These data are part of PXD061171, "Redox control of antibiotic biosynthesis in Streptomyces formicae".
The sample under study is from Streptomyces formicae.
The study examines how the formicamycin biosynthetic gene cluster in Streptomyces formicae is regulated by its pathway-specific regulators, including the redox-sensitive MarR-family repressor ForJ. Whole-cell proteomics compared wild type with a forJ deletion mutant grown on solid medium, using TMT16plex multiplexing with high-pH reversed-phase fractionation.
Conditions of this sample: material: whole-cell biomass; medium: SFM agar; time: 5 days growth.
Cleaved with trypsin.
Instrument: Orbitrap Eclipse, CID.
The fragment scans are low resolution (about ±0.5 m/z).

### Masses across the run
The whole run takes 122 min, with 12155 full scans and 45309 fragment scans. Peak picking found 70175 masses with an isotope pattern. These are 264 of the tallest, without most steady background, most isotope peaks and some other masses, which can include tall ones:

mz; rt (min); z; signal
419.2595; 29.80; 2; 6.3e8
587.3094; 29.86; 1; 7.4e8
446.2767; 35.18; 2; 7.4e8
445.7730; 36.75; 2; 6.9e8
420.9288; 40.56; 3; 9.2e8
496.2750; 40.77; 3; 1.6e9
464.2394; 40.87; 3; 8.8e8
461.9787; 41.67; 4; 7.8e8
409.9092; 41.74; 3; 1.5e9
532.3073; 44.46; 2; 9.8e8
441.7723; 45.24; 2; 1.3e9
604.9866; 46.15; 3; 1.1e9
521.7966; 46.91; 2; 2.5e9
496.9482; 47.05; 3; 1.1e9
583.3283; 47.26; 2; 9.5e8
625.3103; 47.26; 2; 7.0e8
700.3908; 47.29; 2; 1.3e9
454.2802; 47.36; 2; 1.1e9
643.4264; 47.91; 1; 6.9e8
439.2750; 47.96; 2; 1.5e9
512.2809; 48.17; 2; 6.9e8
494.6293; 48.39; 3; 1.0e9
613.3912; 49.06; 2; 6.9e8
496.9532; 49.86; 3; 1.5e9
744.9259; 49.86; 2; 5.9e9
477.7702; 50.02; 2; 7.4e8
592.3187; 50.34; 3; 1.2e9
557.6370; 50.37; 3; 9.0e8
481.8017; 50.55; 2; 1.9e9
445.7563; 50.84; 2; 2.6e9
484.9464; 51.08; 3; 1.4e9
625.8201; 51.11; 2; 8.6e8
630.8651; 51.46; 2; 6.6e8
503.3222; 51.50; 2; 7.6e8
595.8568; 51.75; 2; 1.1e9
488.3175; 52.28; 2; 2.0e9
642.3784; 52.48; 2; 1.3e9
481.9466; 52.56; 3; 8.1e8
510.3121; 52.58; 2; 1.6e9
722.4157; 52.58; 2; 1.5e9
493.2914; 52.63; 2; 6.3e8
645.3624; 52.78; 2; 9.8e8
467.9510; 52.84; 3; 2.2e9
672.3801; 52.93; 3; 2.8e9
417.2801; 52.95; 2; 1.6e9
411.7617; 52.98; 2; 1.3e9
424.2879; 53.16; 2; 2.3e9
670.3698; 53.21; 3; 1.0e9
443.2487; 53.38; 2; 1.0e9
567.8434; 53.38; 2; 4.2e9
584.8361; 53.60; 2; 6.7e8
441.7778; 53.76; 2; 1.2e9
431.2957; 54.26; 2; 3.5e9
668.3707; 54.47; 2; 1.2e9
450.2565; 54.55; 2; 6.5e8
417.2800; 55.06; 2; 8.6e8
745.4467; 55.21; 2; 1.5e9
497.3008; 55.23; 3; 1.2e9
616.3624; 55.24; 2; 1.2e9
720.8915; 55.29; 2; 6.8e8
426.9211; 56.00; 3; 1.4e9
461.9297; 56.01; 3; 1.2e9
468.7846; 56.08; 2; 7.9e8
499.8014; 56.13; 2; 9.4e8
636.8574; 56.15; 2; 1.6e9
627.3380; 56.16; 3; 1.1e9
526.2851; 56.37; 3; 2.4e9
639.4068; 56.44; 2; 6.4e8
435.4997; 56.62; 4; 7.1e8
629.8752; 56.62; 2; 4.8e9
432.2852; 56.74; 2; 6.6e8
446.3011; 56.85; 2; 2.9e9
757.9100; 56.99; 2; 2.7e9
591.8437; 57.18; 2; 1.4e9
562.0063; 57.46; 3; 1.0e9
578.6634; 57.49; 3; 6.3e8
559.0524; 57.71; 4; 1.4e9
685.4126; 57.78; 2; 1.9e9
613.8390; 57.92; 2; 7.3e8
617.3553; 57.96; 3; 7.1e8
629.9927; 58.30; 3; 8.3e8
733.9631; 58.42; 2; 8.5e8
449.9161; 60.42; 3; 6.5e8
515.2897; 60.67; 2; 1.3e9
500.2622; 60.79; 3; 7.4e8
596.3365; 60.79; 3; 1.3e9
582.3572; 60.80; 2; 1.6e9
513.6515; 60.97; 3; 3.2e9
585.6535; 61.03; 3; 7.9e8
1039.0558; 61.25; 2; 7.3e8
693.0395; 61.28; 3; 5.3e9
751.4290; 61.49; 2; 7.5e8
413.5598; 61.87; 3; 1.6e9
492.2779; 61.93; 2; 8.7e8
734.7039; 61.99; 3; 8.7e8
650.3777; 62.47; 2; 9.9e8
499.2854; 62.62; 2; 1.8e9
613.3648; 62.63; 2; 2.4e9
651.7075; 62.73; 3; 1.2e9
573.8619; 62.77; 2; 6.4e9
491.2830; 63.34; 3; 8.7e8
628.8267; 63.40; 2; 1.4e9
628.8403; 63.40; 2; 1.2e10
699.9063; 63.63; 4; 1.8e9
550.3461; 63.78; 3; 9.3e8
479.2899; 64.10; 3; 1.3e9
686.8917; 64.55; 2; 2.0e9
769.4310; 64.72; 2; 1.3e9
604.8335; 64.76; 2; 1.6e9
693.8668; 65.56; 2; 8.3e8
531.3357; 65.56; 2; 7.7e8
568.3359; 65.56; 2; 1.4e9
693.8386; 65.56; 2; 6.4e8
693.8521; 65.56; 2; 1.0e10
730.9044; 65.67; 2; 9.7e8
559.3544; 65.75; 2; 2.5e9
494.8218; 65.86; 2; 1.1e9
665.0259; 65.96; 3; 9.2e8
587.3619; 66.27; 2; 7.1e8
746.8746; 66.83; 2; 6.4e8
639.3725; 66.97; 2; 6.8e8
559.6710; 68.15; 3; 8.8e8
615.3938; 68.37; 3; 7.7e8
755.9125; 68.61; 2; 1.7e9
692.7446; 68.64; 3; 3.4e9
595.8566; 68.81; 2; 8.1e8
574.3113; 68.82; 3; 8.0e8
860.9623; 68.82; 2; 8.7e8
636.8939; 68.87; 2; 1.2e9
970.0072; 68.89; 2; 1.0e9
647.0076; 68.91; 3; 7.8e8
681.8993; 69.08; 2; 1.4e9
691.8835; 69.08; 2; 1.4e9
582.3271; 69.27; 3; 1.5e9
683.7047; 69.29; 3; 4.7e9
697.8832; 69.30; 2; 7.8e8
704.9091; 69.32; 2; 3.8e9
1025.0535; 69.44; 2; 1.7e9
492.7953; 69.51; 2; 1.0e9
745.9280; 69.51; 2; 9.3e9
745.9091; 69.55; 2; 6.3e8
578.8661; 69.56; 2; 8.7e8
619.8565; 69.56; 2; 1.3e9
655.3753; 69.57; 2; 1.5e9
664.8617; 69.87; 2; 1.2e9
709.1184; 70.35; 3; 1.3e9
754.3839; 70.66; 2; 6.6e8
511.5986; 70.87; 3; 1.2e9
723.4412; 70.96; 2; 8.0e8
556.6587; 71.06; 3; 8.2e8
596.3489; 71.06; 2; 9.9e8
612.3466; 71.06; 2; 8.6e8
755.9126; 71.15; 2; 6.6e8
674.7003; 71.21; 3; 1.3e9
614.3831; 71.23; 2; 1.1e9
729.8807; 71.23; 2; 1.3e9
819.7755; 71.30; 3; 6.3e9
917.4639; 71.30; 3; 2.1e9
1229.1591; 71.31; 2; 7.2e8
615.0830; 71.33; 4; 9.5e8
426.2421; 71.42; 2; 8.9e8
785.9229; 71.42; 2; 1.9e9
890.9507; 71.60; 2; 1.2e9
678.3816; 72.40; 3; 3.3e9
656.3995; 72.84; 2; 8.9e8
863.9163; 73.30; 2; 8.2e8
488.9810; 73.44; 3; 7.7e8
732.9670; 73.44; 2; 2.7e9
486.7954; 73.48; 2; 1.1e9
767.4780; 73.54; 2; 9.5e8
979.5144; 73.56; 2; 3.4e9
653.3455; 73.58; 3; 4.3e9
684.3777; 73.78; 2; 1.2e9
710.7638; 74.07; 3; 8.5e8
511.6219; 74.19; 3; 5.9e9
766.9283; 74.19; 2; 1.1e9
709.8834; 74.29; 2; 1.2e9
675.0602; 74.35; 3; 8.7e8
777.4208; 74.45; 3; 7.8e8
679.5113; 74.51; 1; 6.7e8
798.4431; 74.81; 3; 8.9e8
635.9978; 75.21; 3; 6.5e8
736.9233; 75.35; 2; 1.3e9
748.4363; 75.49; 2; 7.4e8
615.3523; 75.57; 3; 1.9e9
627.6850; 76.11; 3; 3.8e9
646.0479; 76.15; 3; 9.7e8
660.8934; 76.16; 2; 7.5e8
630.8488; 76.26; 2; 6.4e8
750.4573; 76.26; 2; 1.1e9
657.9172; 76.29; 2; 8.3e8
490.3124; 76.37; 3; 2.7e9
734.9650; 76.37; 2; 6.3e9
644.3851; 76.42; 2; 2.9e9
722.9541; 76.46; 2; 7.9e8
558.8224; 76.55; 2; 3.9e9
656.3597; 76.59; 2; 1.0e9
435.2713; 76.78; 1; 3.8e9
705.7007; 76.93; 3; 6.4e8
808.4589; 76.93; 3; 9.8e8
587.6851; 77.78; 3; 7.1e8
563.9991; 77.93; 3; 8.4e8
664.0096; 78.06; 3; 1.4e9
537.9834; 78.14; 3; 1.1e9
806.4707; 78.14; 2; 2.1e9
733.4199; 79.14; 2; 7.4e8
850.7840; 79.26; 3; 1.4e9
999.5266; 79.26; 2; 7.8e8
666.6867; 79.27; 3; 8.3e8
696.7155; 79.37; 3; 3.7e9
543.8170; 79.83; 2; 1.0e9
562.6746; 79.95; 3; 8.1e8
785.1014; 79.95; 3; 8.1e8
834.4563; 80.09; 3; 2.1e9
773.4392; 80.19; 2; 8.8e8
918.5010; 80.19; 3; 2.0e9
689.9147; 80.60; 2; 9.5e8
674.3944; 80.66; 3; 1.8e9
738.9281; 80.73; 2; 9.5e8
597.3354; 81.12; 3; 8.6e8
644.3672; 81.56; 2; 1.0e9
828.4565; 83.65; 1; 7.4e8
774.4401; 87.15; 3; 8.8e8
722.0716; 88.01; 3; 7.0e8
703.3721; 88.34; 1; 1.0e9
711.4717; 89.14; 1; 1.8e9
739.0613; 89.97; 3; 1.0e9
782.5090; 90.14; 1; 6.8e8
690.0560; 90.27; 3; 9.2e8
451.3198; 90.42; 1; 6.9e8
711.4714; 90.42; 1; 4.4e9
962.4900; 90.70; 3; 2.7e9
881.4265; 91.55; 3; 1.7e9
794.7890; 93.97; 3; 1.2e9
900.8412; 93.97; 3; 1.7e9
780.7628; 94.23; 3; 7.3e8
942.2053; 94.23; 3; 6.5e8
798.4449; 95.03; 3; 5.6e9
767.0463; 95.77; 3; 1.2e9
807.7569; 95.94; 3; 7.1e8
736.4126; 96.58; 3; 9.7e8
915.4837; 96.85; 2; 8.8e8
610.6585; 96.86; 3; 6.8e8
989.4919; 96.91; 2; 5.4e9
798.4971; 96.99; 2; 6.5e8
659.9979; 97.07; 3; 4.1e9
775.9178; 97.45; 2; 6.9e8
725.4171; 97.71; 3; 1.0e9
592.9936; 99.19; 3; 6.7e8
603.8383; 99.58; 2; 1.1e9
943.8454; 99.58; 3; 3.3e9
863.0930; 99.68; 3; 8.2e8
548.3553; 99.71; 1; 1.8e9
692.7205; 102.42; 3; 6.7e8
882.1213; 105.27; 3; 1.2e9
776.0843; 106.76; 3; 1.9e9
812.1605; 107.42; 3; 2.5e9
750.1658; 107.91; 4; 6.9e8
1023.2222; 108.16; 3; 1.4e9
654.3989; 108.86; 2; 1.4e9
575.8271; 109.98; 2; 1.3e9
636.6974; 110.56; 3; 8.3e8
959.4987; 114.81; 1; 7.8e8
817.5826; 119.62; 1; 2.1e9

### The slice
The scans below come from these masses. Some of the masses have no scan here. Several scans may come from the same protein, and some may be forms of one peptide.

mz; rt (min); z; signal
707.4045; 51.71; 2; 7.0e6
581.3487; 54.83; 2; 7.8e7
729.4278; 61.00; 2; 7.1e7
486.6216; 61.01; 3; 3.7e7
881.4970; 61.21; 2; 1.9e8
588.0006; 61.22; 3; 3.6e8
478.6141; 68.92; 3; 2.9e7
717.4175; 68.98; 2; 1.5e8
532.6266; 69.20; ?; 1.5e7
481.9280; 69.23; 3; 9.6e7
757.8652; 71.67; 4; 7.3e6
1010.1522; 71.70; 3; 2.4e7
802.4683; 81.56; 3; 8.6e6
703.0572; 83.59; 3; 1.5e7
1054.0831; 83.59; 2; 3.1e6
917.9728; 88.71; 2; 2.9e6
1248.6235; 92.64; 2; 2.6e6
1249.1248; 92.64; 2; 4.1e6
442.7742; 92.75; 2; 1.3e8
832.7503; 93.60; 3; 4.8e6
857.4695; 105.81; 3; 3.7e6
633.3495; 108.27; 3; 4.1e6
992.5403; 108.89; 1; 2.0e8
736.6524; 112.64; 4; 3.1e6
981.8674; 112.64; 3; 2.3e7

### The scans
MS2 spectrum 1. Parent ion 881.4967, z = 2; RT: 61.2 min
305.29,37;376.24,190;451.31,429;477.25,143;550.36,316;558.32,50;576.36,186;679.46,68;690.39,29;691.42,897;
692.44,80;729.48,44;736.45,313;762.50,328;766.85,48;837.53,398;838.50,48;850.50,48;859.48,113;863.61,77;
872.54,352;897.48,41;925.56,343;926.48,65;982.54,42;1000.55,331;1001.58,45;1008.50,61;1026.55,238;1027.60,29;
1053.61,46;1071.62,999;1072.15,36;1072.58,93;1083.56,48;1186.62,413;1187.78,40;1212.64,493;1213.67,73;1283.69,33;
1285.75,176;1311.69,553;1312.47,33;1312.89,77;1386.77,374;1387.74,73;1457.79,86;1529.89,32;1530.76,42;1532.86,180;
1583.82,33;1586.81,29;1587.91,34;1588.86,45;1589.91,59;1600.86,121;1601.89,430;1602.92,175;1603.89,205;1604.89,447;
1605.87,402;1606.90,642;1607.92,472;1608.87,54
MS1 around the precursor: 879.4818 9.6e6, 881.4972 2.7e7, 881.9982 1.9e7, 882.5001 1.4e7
Peptide candidates:
- [+304.2071]-ATVDAYTGEVK[+304.2071], almost certain, 99%
Assigned peaks: 1071.62 (y(7)), 691.42 (b(4)), 1311.69 (b(10)), 1212.64 (b(9)), 451.31 (y(1)), 1186.62 (y(8)), 837.53 (y(5)), 1386.77 (y(10)), 872.54 (parent-H2O++), 925.56 (b(6)), 1000.55 (y(6)), 762.50 (b(5)), 550.36 (y(2)), 736.45 (y(4)), 1026.55 (b(7)), 376.24 (b(1)), 576.36 (b(3)), 1285.75 (y(9)), 477.25 (b(2)), 692.44 (b(4) iso1), 1213.67 (b(9) iso1), 1387.74 (y(10) iso1), 679.46 (y(3)), 926.48 (b(6) iso1), 1008.50 (b(7)-H2O), 558.32 (b(3)-H2O), 1083.56 (b(8)), 838.50 (y(5) iso1), 1053.61 (y(7)-H2O), 1001.58 (y(6) iso1), 982.54 (y(6)-H2O), 897.48 (a(6)), 1187.78 (y(8) iso1), 1283.69 (a(10)), 1027.60 (b(7) iso1)

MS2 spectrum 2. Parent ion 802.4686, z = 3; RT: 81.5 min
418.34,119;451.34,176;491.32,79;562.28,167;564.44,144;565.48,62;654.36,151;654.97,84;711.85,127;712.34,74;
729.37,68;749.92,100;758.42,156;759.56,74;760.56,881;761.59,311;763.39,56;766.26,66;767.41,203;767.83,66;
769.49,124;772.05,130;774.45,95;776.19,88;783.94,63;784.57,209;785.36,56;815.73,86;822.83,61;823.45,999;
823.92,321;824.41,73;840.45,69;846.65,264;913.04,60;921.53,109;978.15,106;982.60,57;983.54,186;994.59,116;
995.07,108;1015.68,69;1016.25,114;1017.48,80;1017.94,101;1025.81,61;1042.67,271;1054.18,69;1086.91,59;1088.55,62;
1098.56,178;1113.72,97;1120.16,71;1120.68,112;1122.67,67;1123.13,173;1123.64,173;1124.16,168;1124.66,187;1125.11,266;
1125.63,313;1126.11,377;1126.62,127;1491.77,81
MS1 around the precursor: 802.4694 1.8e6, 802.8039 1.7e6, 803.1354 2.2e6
Peptide candidates:
- [+304.2071]-LYTWDDK[+304.2071]DPVLK[+304.2071], almost certain, 99%
Assigned peaks: 823.45 (b(8)++), 760.56 (y(4)), 761.59 (y(4) iso1), 983.54 (b(5)), 1098.56 (b(6)), 451.34 (y(1)), 654.36 (y(6)++ or a(3)), 564.44 (y(2)), 711.85 (y(7)++), 769.49 (y(8)++), 418.34 (b(1)), 994.59 (y(11)++), 921.53 (b(10)++), 978.15 (b(11)++), 565.48 (y(2) iso1)

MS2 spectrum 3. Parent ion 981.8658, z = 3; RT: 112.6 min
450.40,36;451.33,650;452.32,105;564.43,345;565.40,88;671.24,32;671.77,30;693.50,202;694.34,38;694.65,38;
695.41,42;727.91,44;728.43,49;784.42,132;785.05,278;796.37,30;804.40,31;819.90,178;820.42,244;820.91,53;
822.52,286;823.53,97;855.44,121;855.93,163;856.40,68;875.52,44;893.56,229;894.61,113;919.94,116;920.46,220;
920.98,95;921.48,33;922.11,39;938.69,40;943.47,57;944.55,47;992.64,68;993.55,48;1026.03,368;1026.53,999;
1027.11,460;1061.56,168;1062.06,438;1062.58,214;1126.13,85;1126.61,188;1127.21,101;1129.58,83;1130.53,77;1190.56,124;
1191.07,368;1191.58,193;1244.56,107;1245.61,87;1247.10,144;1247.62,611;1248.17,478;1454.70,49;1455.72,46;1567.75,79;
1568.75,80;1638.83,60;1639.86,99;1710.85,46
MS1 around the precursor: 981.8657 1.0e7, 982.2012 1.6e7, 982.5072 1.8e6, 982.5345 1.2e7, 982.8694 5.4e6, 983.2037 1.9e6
Peptide candidates:
- [+304.2071]-NFETFGEDPLLAAELVAEEIK[+304.2071], almost certain, 99%
Assigned peaks: 1026.53 (b(16)++), 451.33 (y(1)), 1247.62 (b(20)++), 1191.07 (b(19)++), 564.43 (y(2)), 822.52 (y(4)), 820.42 (b(12)++), 893.56 (y(5)), 920.46 (b(14)++), 693.50 (y(3)), 1061.56 (b(17)++), 855.93 (b(13)++), 784.42 (b(11)++), 894.61 (y(5) iso1), 1244.56 (b(8)), 452.32 (y(1) iso1), 823.53 (y(4) iso1), 565.40 (y(2) iso1), 1245.61 (b(8) iso1), 1126.13 (b(18)++), 1129.58 (b(7)), 1568.75 (b(11) iso1), 1567.75 (b(11)), 992.64 (y(6)), 1638.83 (b(12)), 943.47 (b(5)), 1454.70 (b(10)), 993.55 (y(6) iso1), 1455.72 (b(10) iso1), 875.52 (y(5)-H2O), 727.91 (b(10)++), 695.41 (b(3)), 694.34 (y(3) iso1), 804.40 (y(4)-H2O), 796.37 (b(4))

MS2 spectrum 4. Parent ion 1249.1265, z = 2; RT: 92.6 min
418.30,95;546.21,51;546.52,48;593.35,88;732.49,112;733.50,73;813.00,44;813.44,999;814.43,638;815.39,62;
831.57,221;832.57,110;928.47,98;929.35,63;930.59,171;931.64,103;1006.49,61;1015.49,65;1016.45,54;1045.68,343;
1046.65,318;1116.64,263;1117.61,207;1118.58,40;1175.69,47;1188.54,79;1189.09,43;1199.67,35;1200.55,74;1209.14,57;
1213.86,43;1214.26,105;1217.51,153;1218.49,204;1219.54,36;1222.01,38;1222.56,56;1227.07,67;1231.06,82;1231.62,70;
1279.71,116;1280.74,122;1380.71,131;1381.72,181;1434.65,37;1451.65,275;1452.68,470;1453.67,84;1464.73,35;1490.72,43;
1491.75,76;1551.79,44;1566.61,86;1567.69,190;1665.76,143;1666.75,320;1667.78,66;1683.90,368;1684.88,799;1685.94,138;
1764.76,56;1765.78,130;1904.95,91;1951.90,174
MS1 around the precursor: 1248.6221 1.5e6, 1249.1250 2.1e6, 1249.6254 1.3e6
Peptide candidates:
- [+304.2071]-IQWVVDAYTTSN[+0.9840]GYPYASR at M+1, highly likely, 90%
Assigned peaks: 813.44 (y(7)), 814.43 (y(7) iso1), 1683.90 (b(12)), 1045.68 (b(6)), 1451.65 (y(13)), 1116.64 (b(7)), 831.57 (b(4)), 1117.61 (b(7) iso1), 930.59 (b(5)), 1217.51 (y(11)), 1665.76 (y(15)), 1380.71 (y(12) or b(9)), 1279.71 (b(8)), 732.49 (b(3)), 832.57 (b(4) iso1), 931.64 (b(5) iso1), 928.47 (y(8)), 418.30 (b(1)), 593.35 (y(5)), 1566.61 (y(14)), 1200.55 (y(11)-NH3), 1015.49 (y(9)), 929.35 (y(8) iso1), 1764.76 (y(16)), 546.52 (b(2)), 1551.79 (b(11)-NH3), 1434.65 (y(13)-NH3), 1464.73 (b(10)-NH3), 1199.67 (y(11)-H2O)

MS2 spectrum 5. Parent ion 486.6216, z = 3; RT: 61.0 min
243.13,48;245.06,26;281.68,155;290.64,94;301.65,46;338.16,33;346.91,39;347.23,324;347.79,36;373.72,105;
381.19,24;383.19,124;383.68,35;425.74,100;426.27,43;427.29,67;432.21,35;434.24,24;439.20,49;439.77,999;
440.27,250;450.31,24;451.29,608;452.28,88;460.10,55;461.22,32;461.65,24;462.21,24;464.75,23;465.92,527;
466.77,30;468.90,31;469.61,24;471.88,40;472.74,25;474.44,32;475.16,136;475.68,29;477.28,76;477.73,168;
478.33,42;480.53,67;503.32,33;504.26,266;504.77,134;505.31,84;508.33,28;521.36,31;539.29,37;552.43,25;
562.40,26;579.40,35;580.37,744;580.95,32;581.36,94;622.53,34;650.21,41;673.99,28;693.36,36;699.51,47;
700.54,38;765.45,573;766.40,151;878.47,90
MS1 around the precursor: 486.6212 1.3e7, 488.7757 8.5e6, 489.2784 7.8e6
Peptide candidates:
- [+304.2071]-EAPYIEK[+304.2071], almost certain, 99%
Assigned peaks: 439.77 (b(5)++), 580.37 (y(2)), 451.29 (y(1)), 765.45 (b(4)), 347.23 (y(3)++), 477.73 (y(5)++), 766.40 (b(4) iso1), 504.77 (b(6)++), 383.19 (b(4)++), 290.64 (y(2)++), 878.47 (b(5)), 452.28 (y(1) iso1), 693.36 (y(3)), 562.40 (y(2)-H2O), 434.24 (b(1))

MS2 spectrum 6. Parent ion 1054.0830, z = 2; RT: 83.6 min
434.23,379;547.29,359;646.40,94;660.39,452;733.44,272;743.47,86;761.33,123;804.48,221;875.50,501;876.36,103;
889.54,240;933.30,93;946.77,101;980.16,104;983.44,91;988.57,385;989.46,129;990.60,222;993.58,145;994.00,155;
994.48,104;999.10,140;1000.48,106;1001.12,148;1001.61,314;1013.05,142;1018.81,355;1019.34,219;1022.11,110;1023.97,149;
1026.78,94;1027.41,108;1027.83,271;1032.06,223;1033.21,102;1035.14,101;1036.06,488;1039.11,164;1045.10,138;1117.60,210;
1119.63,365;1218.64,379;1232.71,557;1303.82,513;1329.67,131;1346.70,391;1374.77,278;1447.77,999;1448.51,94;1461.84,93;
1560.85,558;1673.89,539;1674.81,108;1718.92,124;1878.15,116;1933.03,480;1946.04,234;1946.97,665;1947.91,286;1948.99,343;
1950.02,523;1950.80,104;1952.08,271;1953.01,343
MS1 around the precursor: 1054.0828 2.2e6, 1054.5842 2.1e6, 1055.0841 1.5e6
Peptide candidates:
- [+304.2071]-ELLTQTEIAASSAVVDR, almost certain, 99%
Assigned peaks: 1447.77 (y(14)), 1560.85 (y(15)), 1232.71 (b(8)), 1673.89 (y(16)), 1303.82 (b(9)), 875.50 (y(9)), 1933.03 (b(16)), 660.39 (b(3)), 1346.70 (y(13)), 988.57 (y(10)), 434.23 (b(1)), 1218.64 (y(12)), 1119.63 (b(7)), 547.29 (b(2)), 1374.77 (b(10)), 733.44 (y(7) or a(4)), 889.54 (b(5)), 990.60 (b(6)), 804.48 (y(8)), 1117.60 (y(11)), 1045.10 (parent-H2O++), 1329.67 (y(13)-NH3), 989.46 (y(10) iso1), 1718.92 (b(14)), 1674.81 (y(16) iso1), 876.36 (y(9) iso1), 646.40 (y(6)), 1461.84 (b(11)), 743.47 (b(4)-H2O)

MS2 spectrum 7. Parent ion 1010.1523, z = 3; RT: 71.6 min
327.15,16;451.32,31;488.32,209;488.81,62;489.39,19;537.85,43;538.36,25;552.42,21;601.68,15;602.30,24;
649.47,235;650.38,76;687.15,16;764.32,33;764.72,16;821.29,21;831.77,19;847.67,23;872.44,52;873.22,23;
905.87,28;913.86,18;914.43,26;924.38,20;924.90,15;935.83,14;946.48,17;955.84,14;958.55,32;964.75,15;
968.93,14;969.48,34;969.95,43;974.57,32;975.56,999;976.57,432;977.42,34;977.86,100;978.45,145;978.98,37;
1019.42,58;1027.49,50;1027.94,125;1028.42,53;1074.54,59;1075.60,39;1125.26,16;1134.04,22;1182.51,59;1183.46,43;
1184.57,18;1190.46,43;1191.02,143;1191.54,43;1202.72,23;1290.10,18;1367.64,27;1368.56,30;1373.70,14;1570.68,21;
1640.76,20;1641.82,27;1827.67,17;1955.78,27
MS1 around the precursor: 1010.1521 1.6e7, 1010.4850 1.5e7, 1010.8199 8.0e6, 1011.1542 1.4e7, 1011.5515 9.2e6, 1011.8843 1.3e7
Peptide candidates:
- YHVTDAGQFYNASDAWQVPNDPTK[+304.2071], almost certain, 99%
Assigned peaks: 975.56 (y(6)), 976.57 (y(6) iso1), 649.47 (y(3)), 488.32 (y(6)++), 1027.94 (b(18)++), 977.86 (b(17)++), 650.38 (y(3) iso1), 1074.54 (y(7)), 1182.51 (b(10)), 1019.42 (b(9)), 872.44 (b(8)), 537.85 (y(7)++), 1190.46 (b(21)++), 1183.46 (b(10) iso1), 1075.60 (y(7) iso1), 764.32 (y(4)), 958.55 (y(6)-NH3), 451.32 (y(1)), 1367.64 (b(12)), 1202.72 (y(8)), 1134.04 (y(17)-H2O++), 552.42 (y(2)), 1640.76 (b(15))

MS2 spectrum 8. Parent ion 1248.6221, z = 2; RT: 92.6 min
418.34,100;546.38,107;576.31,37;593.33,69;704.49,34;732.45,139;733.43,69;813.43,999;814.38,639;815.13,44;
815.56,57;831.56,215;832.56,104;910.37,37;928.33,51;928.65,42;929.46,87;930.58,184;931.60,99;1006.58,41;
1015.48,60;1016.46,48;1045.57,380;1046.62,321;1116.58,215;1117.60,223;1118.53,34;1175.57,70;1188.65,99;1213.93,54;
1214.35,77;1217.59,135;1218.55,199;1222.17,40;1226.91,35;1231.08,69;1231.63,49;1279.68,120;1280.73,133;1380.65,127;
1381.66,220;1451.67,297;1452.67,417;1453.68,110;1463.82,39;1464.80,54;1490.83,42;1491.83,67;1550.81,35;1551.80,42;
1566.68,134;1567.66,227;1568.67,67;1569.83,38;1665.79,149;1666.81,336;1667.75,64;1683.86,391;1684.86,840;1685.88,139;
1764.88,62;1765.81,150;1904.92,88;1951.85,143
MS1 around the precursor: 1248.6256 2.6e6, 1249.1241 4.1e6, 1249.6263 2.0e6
Peptide candidates:
- [+304.2071]-IQWVVDAYTTSN[+0.9840]GYPYASR, almost certain, 99%
Assigned peaks: 813.43 (y(7)), 814.38 (y(7) iso1), 1683.86 (b(12)), 1045.57 (b(6)), 1666.81 (b(12)-NH3), 1046.62 (b(6) iso1), 1451.67 (y(13)), 1116.58 (y(10) or b(7)), 831.56 (b(4)), 930.58 (b(5)), 1665.79 (y(15)), 732.45 (b(3)), 1217.59 (y(11)), 1566.68 (y(14)), 1380.65 (y(12)), 1279.68 (b(8)), 546.38 (b(2)), 832.56 (b(4) iso1), 418.34 (b(1)), 931.60 (b(5) iso1), 733.43 (b(3) iso1), 593.33 (y(5)), 1667.75 (b(12)-NH3 iso1), 1764.88 (y(16)), 1015.48 (y(9)), 1464.80 (b(10)-NH3), 928.33 (y(8)), 1016.46 (y(9) iso1), 1551.80 (b(11)-NH3), 1463.82 (b(10)-H2O), 910.37 (y(8)-H2O), 576.31 (y(5)-NH3), 1550.81 (b(11)-H2O), 704.49 (a(3))

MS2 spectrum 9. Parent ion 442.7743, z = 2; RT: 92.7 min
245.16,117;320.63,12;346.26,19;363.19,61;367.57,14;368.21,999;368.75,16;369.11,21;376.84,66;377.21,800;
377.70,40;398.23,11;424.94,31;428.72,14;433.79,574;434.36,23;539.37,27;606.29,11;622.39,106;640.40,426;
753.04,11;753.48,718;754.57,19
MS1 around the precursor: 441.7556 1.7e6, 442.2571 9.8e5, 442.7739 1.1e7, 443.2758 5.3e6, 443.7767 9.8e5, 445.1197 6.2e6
Peptide candidates: unidentified

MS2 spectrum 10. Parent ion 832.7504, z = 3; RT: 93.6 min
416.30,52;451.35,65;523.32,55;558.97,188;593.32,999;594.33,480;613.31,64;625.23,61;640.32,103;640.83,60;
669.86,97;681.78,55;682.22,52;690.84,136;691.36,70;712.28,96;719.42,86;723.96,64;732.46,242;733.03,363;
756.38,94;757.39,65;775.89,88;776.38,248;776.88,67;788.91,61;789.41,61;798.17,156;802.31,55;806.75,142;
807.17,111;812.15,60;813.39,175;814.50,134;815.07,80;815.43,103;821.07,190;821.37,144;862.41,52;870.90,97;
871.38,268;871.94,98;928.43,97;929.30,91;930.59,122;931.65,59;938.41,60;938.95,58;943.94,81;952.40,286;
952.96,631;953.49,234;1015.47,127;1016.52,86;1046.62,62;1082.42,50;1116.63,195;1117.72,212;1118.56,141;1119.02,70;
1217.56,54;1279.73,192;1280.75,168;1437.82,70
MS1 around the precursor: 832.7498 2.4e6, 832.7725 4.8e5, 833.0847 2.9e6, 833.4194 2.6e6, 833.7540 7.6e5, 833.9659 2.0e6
The same neutral mass as scan 8, at another charge. Shared peaks include that scan's b(3), b(5), b(8), y(5), y(7), y(8), y(9) and y(11).
Peptide candidates:
- [+304.2071]-IQWVVDAYTTSN[+0.9840]GYPYASR, highly likely, 95%
Assigned peaks: 593.32 (y(5)), 952.96 (b(14)++), 594.33 (y(5) iso1), 871.38 (b(13)++), 732.46 (b(3)), 1116.63 (b(7)), 1279.73 (b(8)), 558.97 (y(10)++ or b(7)++), 813.39 (y(7)), 1280.75 (b(8) iso1), 690.84 (y(12)++ or b(9)++), 1015.47 (y(9)), 930.59 (b(5)), 928.43 (y(8)), 756.38 (y(6)), 1016.52 (y(9) iso1), 931.65 (b(5) iso1), 1217.56 (y(11)), 416.30 (b(4)++)

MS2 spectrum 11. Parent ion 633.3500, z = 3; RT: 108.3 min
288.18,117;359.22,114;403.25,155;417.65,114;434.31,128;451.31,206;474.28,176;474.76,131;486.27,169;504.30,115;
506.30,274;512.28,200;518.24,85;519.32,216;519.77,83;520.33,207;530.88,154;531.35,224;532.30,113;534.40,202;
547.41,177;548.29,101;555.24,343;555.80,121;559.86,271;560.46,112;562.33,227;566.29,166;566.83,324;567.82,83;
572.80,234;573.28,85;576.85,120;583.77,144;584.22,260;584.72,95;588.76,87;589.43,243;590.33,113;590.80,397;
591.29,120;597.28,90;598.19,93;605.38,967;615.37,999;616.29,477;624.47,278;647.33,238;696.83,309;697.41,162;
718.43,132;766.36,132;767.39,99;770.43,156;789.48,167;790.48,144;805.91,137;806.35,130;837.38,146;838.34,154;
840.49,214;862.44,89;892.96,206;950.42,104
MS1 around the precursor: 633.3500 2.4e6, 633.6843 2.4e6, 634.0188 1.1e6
Peptide candidates:
- [+304.2071]-FGDDVAEAALVFALR, almost certain, 99%
Assigned peaks: 605.38 (y(5)), 590.80 (b(9)++), 555.24 (b(8)++), 696.83 (b(11)++), 624.47 (b(3)), 506.30 (y(4)), 647.33 (b(10)++), 789.48 (y(7)), 770.43 (b(12)++), 838.34 (b(5)), 530.88 (y(10)++), 805.91 (b(13)++), 718.43 (y(6)), 288.18 (y(2)), 359.22 (y(3)), 862.44 (b(14)++), 519.77 (b(7)++)

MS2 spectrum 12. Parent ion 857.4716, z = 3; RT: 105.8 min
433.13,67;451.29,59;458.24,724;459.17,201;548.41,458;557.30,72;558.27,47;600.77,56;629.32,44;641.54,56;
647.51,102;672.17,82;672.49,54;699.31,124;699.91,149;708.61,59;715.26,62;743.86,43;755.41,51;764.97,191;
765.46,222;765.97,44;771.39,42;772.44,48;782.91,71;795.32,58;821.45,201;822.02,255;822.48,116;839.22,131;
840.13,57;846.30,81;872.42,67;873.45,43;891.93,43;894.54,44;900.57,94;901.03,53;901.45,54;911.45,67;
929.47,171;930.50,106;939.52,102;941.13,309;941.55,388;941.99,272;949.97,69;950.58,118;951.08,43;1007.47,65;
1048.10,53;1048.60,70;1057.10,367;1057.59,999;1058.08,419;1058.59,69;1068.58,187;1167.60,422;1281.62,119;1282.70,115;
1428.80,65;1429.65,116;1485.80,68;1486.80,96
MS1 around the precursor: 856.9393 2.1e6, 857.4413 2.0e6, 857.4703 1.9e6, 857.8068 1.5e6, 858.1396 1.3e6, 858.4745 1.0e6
Peptide candidates:
- [+304.2071]-TEPEIAAALGSALLGTVDVPGER, highly likely, 90%
Assigned peaks: 458.24 (y(4)), 1057.10 (b(19)++), 941.13 (b(17)-H2O++), 459.17 (y(4) iso1), 821.45 (b(14)++), 764.97 (b(13)++), 929.47 (y(9)), 699.31 (b(12)-H2O++), 930.50 (y(9) iso1), 900.57 (b(16)++), 672.17 (y(6)), 557.30 (y(5)), 949.97 (b(17)++), 911.45 (y(9)-H2O), 872.42 (y(8)), 1007.47 (b(18)++), 708.61 (b(12)++), 1048.10 (b(19)-H2O++), 873.45 (y(8) iso1), 771.39 (y(7))

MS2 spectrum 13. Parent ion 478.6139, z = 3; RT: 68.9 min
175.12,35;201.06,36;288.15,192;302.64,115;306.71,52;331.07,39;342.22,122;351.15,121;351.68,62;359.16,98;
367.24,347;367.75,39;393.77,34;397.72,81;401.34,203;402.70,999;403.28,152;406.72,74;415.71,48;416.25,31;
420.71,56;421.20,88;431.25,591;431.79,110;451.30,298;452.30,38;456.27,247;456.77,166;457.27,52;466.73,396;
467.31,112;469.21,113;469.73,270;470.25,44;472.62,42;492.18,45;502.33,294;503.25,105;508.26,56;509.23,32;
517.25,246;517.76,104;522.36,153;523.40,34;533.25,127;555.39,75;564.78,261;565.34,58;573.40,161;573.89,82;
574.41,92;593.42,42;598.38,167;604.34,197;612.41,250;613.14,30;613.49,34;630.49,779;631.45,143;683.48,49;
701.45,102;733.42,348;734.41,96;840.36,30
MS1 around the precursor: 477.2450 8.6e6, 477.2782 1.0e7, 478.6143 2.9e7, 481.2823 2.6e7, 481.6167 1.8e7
Peptide candidates:
- [+304.2071]-EVAEAGATLLR, almost certain, 99%
Assigned peaks: 402.70 (b(5)++), 630.49 (b(10)++ or y(6)), 431.25 (b(6)++), 466.73 (b(7)++), 733.42 (b(4)), 367.24 (b(4)++), 451.30 (y(9)++), 502.33 (y(4)), 564.78 (b(9)-H2O++), 612.41 (y(6)-H2O), 517.25 (b(8)++), 401.34 (y(3)), 604.34 (b(3)), 288.15 (y(2)), 573.40 (y(5)), 533.25 (b(2)), 342.22 (y(7)-H2O++), 351.15 (y(7)++), 503.25 (y(4) iso1), 701.45 (y(7)), 734.41 (b(4) iso1), 573.89 (b(9)++), 555.39 (y(5)-H2O), 508.26 (b(8)-H2O++), 306.71 (y(6)-H2O++), 683.48 (y(7)-H2O), 415.71 (y(8)++), 175.12 (y(1)), 393.77 (b(5)-H2O++)

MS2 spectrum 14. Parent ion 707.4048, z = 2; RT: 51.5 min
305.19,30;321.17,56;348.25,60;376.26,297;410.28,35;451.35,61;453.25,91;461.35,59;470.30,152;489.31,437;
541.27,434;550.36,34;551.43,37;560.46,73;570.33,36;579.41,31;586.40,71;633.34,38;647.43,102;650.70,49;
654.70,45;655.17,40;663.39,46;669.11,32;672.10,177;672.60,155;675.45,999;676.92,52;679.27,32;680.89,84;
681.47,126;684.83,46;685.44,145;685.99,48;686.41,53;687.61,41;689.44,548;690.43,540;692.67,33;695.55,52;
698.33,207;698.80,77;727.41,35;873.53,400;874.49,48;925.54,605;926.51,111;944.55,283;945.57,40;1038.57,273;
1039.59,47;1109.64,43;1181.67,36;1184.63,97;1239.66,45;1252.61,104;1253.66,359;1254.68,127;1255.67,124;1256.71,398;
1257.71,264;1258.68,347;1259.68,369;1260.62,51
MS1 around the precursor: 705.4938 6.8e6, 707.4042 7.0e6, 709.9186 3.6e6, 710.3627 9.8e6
Peptide candidates:
- [+304.2071]-ALPTGEAPPTR, almost certain, 99%
Assigned peaks: 925.54 (y(9)), 489.31 (b(2)), 541.27 (y(5)), 873.53 (b(6)), 376.26 (b(1)), 944.55 (b(7)), 1038.57 (y(10)), 698.33 (parent-H2O++), 470.30 (y(4)), 453.25 (y(4)-NH3), 586.40 (b(3)), 348.25 (a(1)), 461.35 (a(2)), 874.49 (b(6) iso1), 1039.59 (y(10) iso1), 1239.66 (b(10)), 945.57 (b(7) iso1), 727.41 (y(7))

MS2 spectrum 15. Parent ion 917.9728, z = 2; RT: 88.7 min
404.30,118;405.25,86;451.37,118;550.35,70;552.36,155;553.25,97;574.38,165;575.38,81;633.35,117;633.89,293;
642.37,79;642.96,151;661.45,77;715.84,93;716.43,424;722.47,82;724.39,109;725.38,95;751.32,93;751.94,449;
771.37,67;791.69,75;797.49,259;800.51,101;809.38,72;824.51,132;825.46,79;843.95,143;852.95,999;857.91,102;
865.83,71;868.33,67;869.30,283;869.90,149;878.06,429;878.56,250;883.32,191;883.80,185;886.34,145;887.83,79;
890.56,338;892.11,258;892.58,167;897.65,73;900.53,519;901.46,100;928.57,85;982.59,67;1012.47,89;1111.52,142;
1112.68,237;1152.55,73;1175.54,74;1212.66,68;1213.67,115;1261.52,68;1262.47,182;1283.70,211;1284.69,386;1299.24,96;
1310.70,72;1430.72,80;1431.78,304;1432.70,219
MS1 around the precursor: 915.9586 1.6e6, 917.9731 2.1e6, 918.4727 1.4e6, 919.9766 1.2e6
Peptide candidates:
- [+304.2071]-VAVSYGTETAFADSL, almost certain, 99%
Assigned peaks: 1431.78 (y(14)), 1432.70 (y(14) iso1), 1283.70 (b(10)), 574.38 (b(3)), 552.36 (y(5)), 1111.52 (b(8)), 824.51 (b(5)), 404.30 (b(1)), 633.35 (a(4)), 724.39 (y(7)), 575.38 (b(3) iso1), 1430.72 (b(11)), 825.46 (b(5) iso1), 661.45 (b(4)), 1261.52 (y(12)), 1212.66 (b(9)), 982.59 (b(7))

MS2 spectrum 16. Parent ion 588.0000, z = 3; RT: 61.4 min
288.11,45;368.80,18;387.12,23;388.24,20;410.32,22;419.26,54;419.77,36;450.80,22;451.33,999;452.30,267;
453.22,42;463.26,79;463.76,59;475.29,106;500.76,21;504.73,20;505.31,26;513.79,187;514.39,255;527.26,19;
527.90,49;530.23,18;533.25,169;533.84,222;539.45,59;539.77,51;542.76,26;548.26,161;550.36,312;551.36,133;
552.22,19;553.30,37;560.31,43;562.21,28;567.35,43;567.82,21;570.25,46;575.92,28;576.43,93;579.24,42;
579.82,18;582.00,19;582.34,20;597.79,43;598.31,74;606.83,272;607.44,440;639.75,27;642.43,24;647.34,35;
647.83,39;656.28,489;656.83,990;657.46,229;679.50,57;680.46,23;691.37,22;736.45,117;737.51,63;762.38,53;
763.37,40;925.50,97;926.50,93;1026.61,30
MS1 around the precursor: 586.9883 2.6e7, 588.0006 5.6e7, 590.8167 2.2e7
Same neutral mass as scan 1, at another charge and at about the same time. The peaks in common include scan 1's b(4), b(5), b(6), b(7), y(1), y(2), y(3) and y(4).
Peptide candidates:
- [+304.2071]-ATVDAYTGEVK[+304.2071], almost certain, 99%
Assigned peaks: 451.33 (y(1)), 656.83 (b(10)++), 550.36 (y(2)), 606.83 (b(9)++), 452.30 (y(1) iso1), 513.79 (b(7)++), 533.25 (b(8)-H2O++), 551.36 (y(2) iso1), 736.45 (y(4)), 925.50 (b(6)), 576.43 (b(3)), 463.26 (b(6)++), 737.51 (y(4) iso1), 679.50 (y(3)), 419.26 (y(5)++), 762.38 (b(5)), 1026.61 (b(7)), 680.46 (y(3) iso1), 691.37 (b(4)), 500.76 (y(6)++)

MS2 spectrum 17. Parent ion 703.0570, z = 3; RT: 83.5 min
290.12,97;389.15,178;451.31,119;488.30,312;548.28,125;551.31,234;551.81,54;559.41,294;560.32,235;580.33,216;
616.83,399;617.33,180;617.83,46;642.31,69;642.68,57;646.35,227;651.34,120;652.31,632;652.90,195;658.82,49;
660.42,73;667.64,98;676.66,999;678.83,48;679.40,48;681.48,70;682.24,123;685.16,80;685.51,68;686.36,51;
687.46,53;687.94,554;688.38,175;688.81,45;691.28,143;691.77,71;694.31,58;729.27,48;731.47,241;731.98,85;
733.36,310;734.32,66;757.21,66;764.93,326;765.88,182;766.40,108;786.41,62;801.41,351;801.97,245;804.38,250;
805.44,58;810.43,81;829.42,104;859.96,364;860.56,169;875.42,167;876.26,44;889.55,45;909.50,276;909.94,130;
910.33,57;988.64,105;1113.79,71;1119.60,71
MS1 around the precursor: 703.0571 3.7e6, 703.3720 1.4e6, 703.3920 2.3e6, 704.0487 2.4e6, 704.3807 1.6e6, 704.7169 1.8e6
Same neutral mass as scan 6, in a different charge state and at about the same time. The peaks in common include that scan's b(3), b(5), b(7), y(6), y(8), y(9) and y(10).
Peptide candidates:
- [+304.2071]-ELLTQTEIAASSAVVDR, almost certain, 99%
Assigned peaks: 652.31 (b(9)++), 687.94 (b(10)++), 616.83 (b(8)++), 859.96 (b(14)++), 801.41 (b(13)-H2O++), 488.30 (y(4)), 733.36 (y(7)), 559.41 (y(11)++ or y(5)), 909.50 (b(15)++), 804.38 (y(8)), 731.47 (b(11)++), 646.35 (y(6)), 389.15 (y(3)), 875.42 (y(9)), 988.64 (y(10)), 290.12 (y(2)), 810.43 (b(13)++), 660.42 (b(3)), 1119.60 (b(7)), 642.31 (b(3)-H2O), 734.32 (y(7) iso1), 786.41 (y(8)-H2O), 805.44 (y(8) iso1), 678.83 (b(10)-H2O++), 889.55 (b(5)), 876.26 (y(9) iso1)

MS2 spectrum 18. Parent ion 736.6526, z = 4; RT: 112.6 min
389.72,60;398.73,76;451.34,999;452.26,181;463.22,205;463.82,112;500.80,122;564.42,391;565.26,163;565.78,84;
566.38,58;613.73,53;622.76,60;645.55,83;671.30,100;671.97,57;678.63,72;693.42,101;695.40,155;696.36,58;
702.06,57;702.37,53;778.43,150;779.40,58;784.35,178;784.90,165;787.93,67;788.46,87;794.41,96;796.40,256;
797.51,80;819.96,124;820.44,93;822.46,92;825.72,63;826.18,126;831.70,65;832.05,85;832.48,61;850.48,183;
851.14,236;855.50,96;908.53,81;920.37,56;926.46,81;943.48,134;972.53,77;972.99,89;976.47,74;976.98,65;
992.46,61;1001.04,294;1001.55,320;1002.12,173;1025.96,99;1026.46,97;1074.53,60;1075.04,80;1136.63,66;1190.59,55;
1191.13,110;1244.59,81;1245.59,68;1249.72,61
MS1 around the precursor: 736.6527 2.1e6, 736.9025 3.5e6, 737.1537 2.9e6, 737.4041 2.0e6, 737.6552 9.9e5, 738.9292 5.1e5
Same neutral mass as scan 3, in a different charge state and at about the same time. The peaks in common include that scan's b(11)++, b(12)++, b(13)++, b(19)++, y(1), y(2), y(3) and y(4).
Peptide candidates:
- [+304.2071]-NFETFGEDPLLAAELVAEEIK[+304.2071], almost certain, 99%
Assigned peaks: 451.34 (y(1)), 564.42 (y(2)), 1001.55 (y(16)++), 796.40 (b(4)), 850.48 (y(13)++), 452.26 (y(1) iso1), 784.35 (b(11)++), 565.26 (y(2) iso1), 695.40 (b(3)), 778.43 (b(4)-H2O), 943.48 (b(5)), 819.96 (b(12)++), 693.42 (y(3)), 1025.96 (b(16)++), 855.50 (b(13)++), 822.46 (y(4)), 972.99 (y(15)++), 926.46 (b(5)-NH3), 1244.59 (b(8)), 797.51 (b(4) iso1), 1075.04 (y(17)++), 976.47 (b(15)++), 1245.59 (b(8) iso1), 566.38 (b(2)), 696.36 (b(3) iso1), 1190.59 (b(19)++)

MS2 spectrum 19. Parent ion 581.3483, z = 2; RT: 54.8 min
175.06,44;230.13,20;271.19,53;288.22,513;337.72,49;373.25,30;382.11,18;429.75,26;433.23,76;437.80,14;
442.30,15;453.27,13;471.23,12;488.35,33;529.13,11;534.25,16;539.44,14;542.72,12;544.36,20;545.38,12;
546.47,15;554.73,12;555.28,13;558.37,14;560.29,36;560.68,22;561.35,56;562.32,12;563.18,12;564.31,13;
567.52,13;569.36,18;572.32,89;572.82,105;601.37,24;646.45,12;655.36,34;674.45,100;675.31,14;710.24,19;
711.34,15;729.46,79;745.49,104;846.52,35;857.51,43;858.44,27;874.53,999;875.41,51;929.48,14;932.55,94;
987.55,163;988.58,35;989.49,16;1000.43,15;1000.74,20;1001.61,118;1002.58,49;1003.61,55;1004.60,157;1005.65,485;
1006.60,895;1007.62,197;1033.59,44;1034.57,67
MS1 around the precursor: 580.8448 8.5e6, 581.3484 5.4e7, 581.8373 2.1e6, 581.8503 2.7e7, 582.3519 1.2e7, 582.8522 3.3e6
Peptide candidates:
- [+304.2071]-QQLAELR, almost certain, 99%
Assigned peaks: 874.53 (b(5)), 288.22 (y(2)), 987.55 (b(6)), 745.49 (b(4)), 674.45 (b(3)), 572.32 (parent-H2O++), 729.46 (y(6)), 433.23 (b(1)), 561.35 (b(2)), 271.19 (y(2)-NH3), 875.41 (b(5) iso1), 175.06 (y(1)), 857.51 (b(5)-NH3), 988.58 (b(6) iso1), 846.52 (a(5)), 488.35 (y(4)), 858.44 (b(5)-NH3 iso1), 601.37 (y(5)), 544.36 (b(2)-NH3), 675.31 (b(3) iso1), 562.32 (b(2) iso1)

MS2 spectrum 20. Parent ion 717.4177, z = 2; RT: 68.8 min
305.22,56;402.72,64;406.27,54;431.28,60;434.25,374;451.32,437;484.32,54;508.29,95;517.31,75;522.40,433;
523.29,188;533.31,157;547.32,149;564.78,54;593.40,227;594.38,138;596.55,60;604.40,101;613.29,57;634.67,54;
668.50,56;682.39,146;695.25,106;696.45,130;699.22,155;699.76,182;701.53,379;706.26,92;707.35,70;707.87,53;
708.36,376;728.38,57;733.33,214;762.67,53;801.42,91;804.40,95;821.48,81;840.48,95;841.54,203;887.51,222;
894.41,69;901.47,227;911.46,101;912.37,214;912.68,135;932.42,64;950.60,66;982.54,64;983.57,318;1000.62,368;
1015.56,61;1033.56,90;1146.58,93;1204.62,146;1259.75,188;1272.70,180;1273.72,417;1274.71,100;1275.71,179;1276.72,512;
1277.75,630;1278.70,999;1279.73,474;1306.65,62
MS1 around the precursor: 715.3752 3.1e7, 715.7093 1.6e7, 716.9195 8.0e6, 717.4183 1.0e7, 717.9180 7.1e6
The same neutral mass as scan 13, at another charge and at about the same time. Shared peaks include scan 13's b(2), b(3), b(4), y(7) and y(9)++.
Peptide candidates:
- [+304.2071]-EVAEAGATLLR, almost certain, 99%
Assigned peaks: 451.32 (y(9)++), 701.53 (y(7)), 708.36 (parent-H2O++), 434.25 (b(1)), 1000.62 (y(10)), 983.57 (y(10)-NH3), 901.47 (y(9)), 733.33 (b(4)), 1259.75 (b(10)), 533.31 (b(2)), 604.40 (b(3)), 804.40 (b(5)), 1146.58 (b(9)), 1033.56 (b(8)), 932.42 (b(7)), 982.54 (y(10)-H2O), 1015.56 (b(8)-H2O), 613.29 (y(6)-NH3), 484.32 (y(4)-H2O), 406.27 (a(1))

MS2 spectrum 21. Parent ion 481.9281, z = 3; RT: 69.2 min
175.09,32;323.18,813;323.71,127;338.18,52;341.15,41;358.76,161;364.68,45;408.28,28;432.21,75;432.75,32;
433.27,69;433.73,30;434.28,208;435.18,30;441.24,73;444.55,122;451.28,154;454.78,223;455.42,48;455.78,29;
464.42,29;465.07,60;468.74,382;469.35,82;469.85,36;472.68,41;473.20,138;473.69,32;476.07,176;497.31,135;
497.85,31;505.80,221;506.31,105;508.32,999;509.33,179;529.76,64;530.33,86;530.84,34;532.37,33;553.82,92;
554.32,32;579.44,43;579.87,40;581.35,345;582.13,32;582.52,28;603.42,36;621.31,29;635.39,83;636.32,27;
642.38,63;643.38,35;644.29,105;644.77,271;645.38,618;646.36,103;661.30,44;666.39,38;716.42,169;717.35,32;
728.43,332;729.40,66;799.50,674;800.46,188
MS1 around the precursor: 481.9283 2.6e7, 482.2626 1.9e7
Peptide candidates:
- [+304.2071]-EFFAHGLYR, almost certain, 99%
Assigned peaks: 508.32 (y(4)), 323.18 (y(5)++), 799.50 (b(4)), 645.38 (y(5)), 468.74 (b(5)++), 581.35 (b(2)), 728.43 (b(3)), 505.80 (y(8)++), 434.28 (b(1)), 800.46 (b(4) iso1), 509.33 (y(4) iso1), 476.07 (parent-H2O+++), 716.42 (y(6)), 358.76 (y(6)++), 451.28 (y(3)), 497.31 (b(6)++), 646.36 (y(5) iso1), 553.82 (b(7)++), 635.39 (b(8)++), 432.21 (y(7)++), 729.40 (b(3) iso1), 338.18 (y(2)), 717.35 (y(6) iso1), 175.09 (y(1)), 435.18 (b(1) iso1)

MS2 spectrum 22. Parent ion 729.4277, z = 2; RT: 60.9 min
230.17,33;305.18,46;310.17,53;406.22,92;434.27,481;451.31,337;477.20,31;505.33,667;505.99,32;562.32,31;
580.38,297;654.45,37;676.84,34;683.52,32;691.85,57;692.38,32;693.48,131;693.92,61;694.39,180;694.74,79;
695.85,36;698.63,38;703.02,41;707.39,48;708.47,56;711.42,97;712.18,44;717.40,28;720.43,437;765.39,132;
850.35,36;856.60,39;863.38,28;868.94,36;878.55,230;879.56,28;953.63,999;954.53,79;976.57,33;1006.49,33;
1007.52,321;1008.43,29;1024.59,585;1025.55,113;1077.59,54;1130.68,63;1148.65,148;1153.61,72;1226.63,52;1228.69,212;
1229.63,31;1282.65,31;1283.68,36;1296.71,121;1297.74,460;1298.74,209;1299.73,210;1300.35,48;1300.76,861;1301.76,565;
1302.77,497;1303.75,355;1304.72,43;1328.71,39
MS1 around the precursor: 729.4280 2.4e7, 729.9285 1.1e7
The same neutral mass as scan 5, in a different charge state and at about the same time. The peaks in common include scan 5's b(1), b(4), b(5), y(1), y(2) and y(3).
Peptide candidates:
- [+304.2071]-EAPYIEK[+304.2071], almost certain, 99%
Assigned peaks: 953.63 (y(5)), 505.33 (b(2)), 1024.59 (y(6)), 434.27 (b(1)), 720.43 (parent-H2O++), 451.31 (y(1)), 1007.52 (b(6)), 580.38 (y(2)), 878.55 (b(5)), 765.39 (b(4)), 693.48 (y(3)), 1025.55 (y(6) iso1), 406.22 (a(1)), 954.53 (y(5) iso1), 856.60 (y(4)), 562.32 (y(2)-H2O), 1008.43 (b(6) iso1), 879.56 (b(5) iso1)

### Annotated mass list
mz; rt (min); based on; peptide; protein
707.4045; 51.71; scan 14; [+304.2071]-ALPTGEAPPTR; Polysaccharide chain length determinant N-terminal domain-containing protein (A0A291Q0S6)
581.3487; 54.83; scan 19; [+304.2071]-QQLAELR; Cellulosomal protein (A0A291QIP1)
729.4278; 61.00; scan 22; [+304.2071]-EAPYIEK[+304.2071]; UPF0182 protein KY5_5326 (A0A291QFT9)
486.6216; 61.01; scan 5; [+304.2071]-EAPYIEK[+304.2071]; UPF0182 protein KY5_5326 (A0A291QFT9)
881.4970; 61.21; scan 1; [+304.2071]-ATVDAYTGEVK[+304.2071]; UPF0182 protein KY5_5326 (A0A291QFT9)
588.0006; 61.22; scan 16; [+304.2071]-ATVDAYTGEVK[+304.2071]; UPF0182 protein KY5_5326 (A0A291QFT9)
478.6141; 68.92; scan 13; [+304.2071]-EVAEAGATLLR; Beta-glucosidase (A0A291Q3E8)
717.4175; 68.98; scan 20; [+304.2071]-EVAEAGATLLR; Beta-glucosidase (A0A291Q3E8)
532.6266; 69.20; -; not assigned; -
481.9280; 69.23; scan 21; [+304.2071]-EFFAHGLYR; Cellulosomal protein (A0A291QIP1)
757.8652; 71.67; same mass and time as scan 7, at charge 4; YHVTDAGQFYNASDAWQVPNDPTK[+304.2071]; UPF0182 protein KY5_5326 (A0A291QFT9)
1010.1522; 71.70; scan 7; YHVTDAGQFYNASDAWQVPNDPTK[+304.2071]; UPF0182 protein KY5_5326 (A0A291QFT9)
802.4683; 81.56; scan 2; [+304.2071]-LYTWDDK[+304.2071]DPVLK[+304.2071]; UPF0182 protein KY5_5326 (A0A291QFT9)
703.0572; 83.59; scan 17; [+304.2071]-ELLTQTEIAASSAVVDR; Polysaccharide chain length determinant N-terminal domain-containing protein (A0A291Q0S6)
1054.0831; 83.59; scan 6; [+304.2071]-ELLTQTEIAASSAVVDR; Polysaccharide chain length determinant N-terminal domain-containing protein (A0A291Q0S6)
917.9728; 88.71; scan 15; [+304.2071]-VAVSYGTETAFADSL; UPF0182 protein KY5_5326 (A0A291QFT9)
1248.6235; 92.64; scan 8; [+304.2071]-IQWVVDAYTTSN[+0.9840]GYPYASR; UPF0182 protein KY5_5326 (A0A291QFT9)
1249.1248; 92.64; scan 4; [+304.2071]-IQWVVDAYTTSN[+0.9840]GYPYASR at M+1; UPF0182 protein KY5_5326 (A0A291QFT9)
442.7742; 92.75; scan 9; not assigned; -
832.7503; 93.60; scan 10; [+304.2071]-IQWVVDAYTTSN[+0.9840]GYPYASR; UPF0182 protein KY5_5326 (A0A291QFT9)
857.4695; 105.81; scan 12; [+304.2071]-TEPEIAAALGSALLGTVDVPGER; Polysaccharide chain length determinant N-terminal domain-containing protein (A0A291Q0S6)
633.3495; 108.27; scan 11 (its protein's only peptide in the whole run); [+304.2071]-FGDDVAEAALVFALR; Mycothiol-dependent maleylpyruvate isomerase metal-binding domain-containing protein (A0A291QJM1) (rests on one peptide)
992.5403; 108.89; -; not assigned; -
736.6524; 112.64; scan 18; [+304.2071]-NFETFGEDPLLAAELVAEEIK[+304.2071]; Beta-glucosidase (A0A291Q3E8)
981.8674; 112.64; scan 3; [+304.2071]-NFETFGEDPLLAAELVAEEIK[+304.2071]; Beta-glucosidase (A0A291Q3E8)

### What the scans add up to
- Scans 1, 2, 4, 5, 7, 8, 10, 15, 16 and 22: 6 peptides of UPF0182 protein KY5_5326 (KY5_5326, A0A291QFT9). These scans cover residues 334-340, 589-607, 643-665, 706-729 and 858-872 of its 984 residues.
- Scans 3, 13, 18 and 20: 2 peptides of Beta-glucosidase (KY5_1020c, A0A291Q3E8). These scans cover residues 158-178 and 349-359 of its 829 residues.
- Scans 6, 12, 14 and 17: 3 peptides of Polysaccharide chain length determinant N-terminal domain-containing protein (KY5_0164c, A0A291Q0S6). These scans cover residues 60-76, 217-227 and 258-280 of its 465 residues.
- Scans 19 and 21: 2 peptides of Cellulosomal protein (KY5_6410c, A0A291QIP1). These scans cover residues 110-118 and 562-568 of its 589 residues.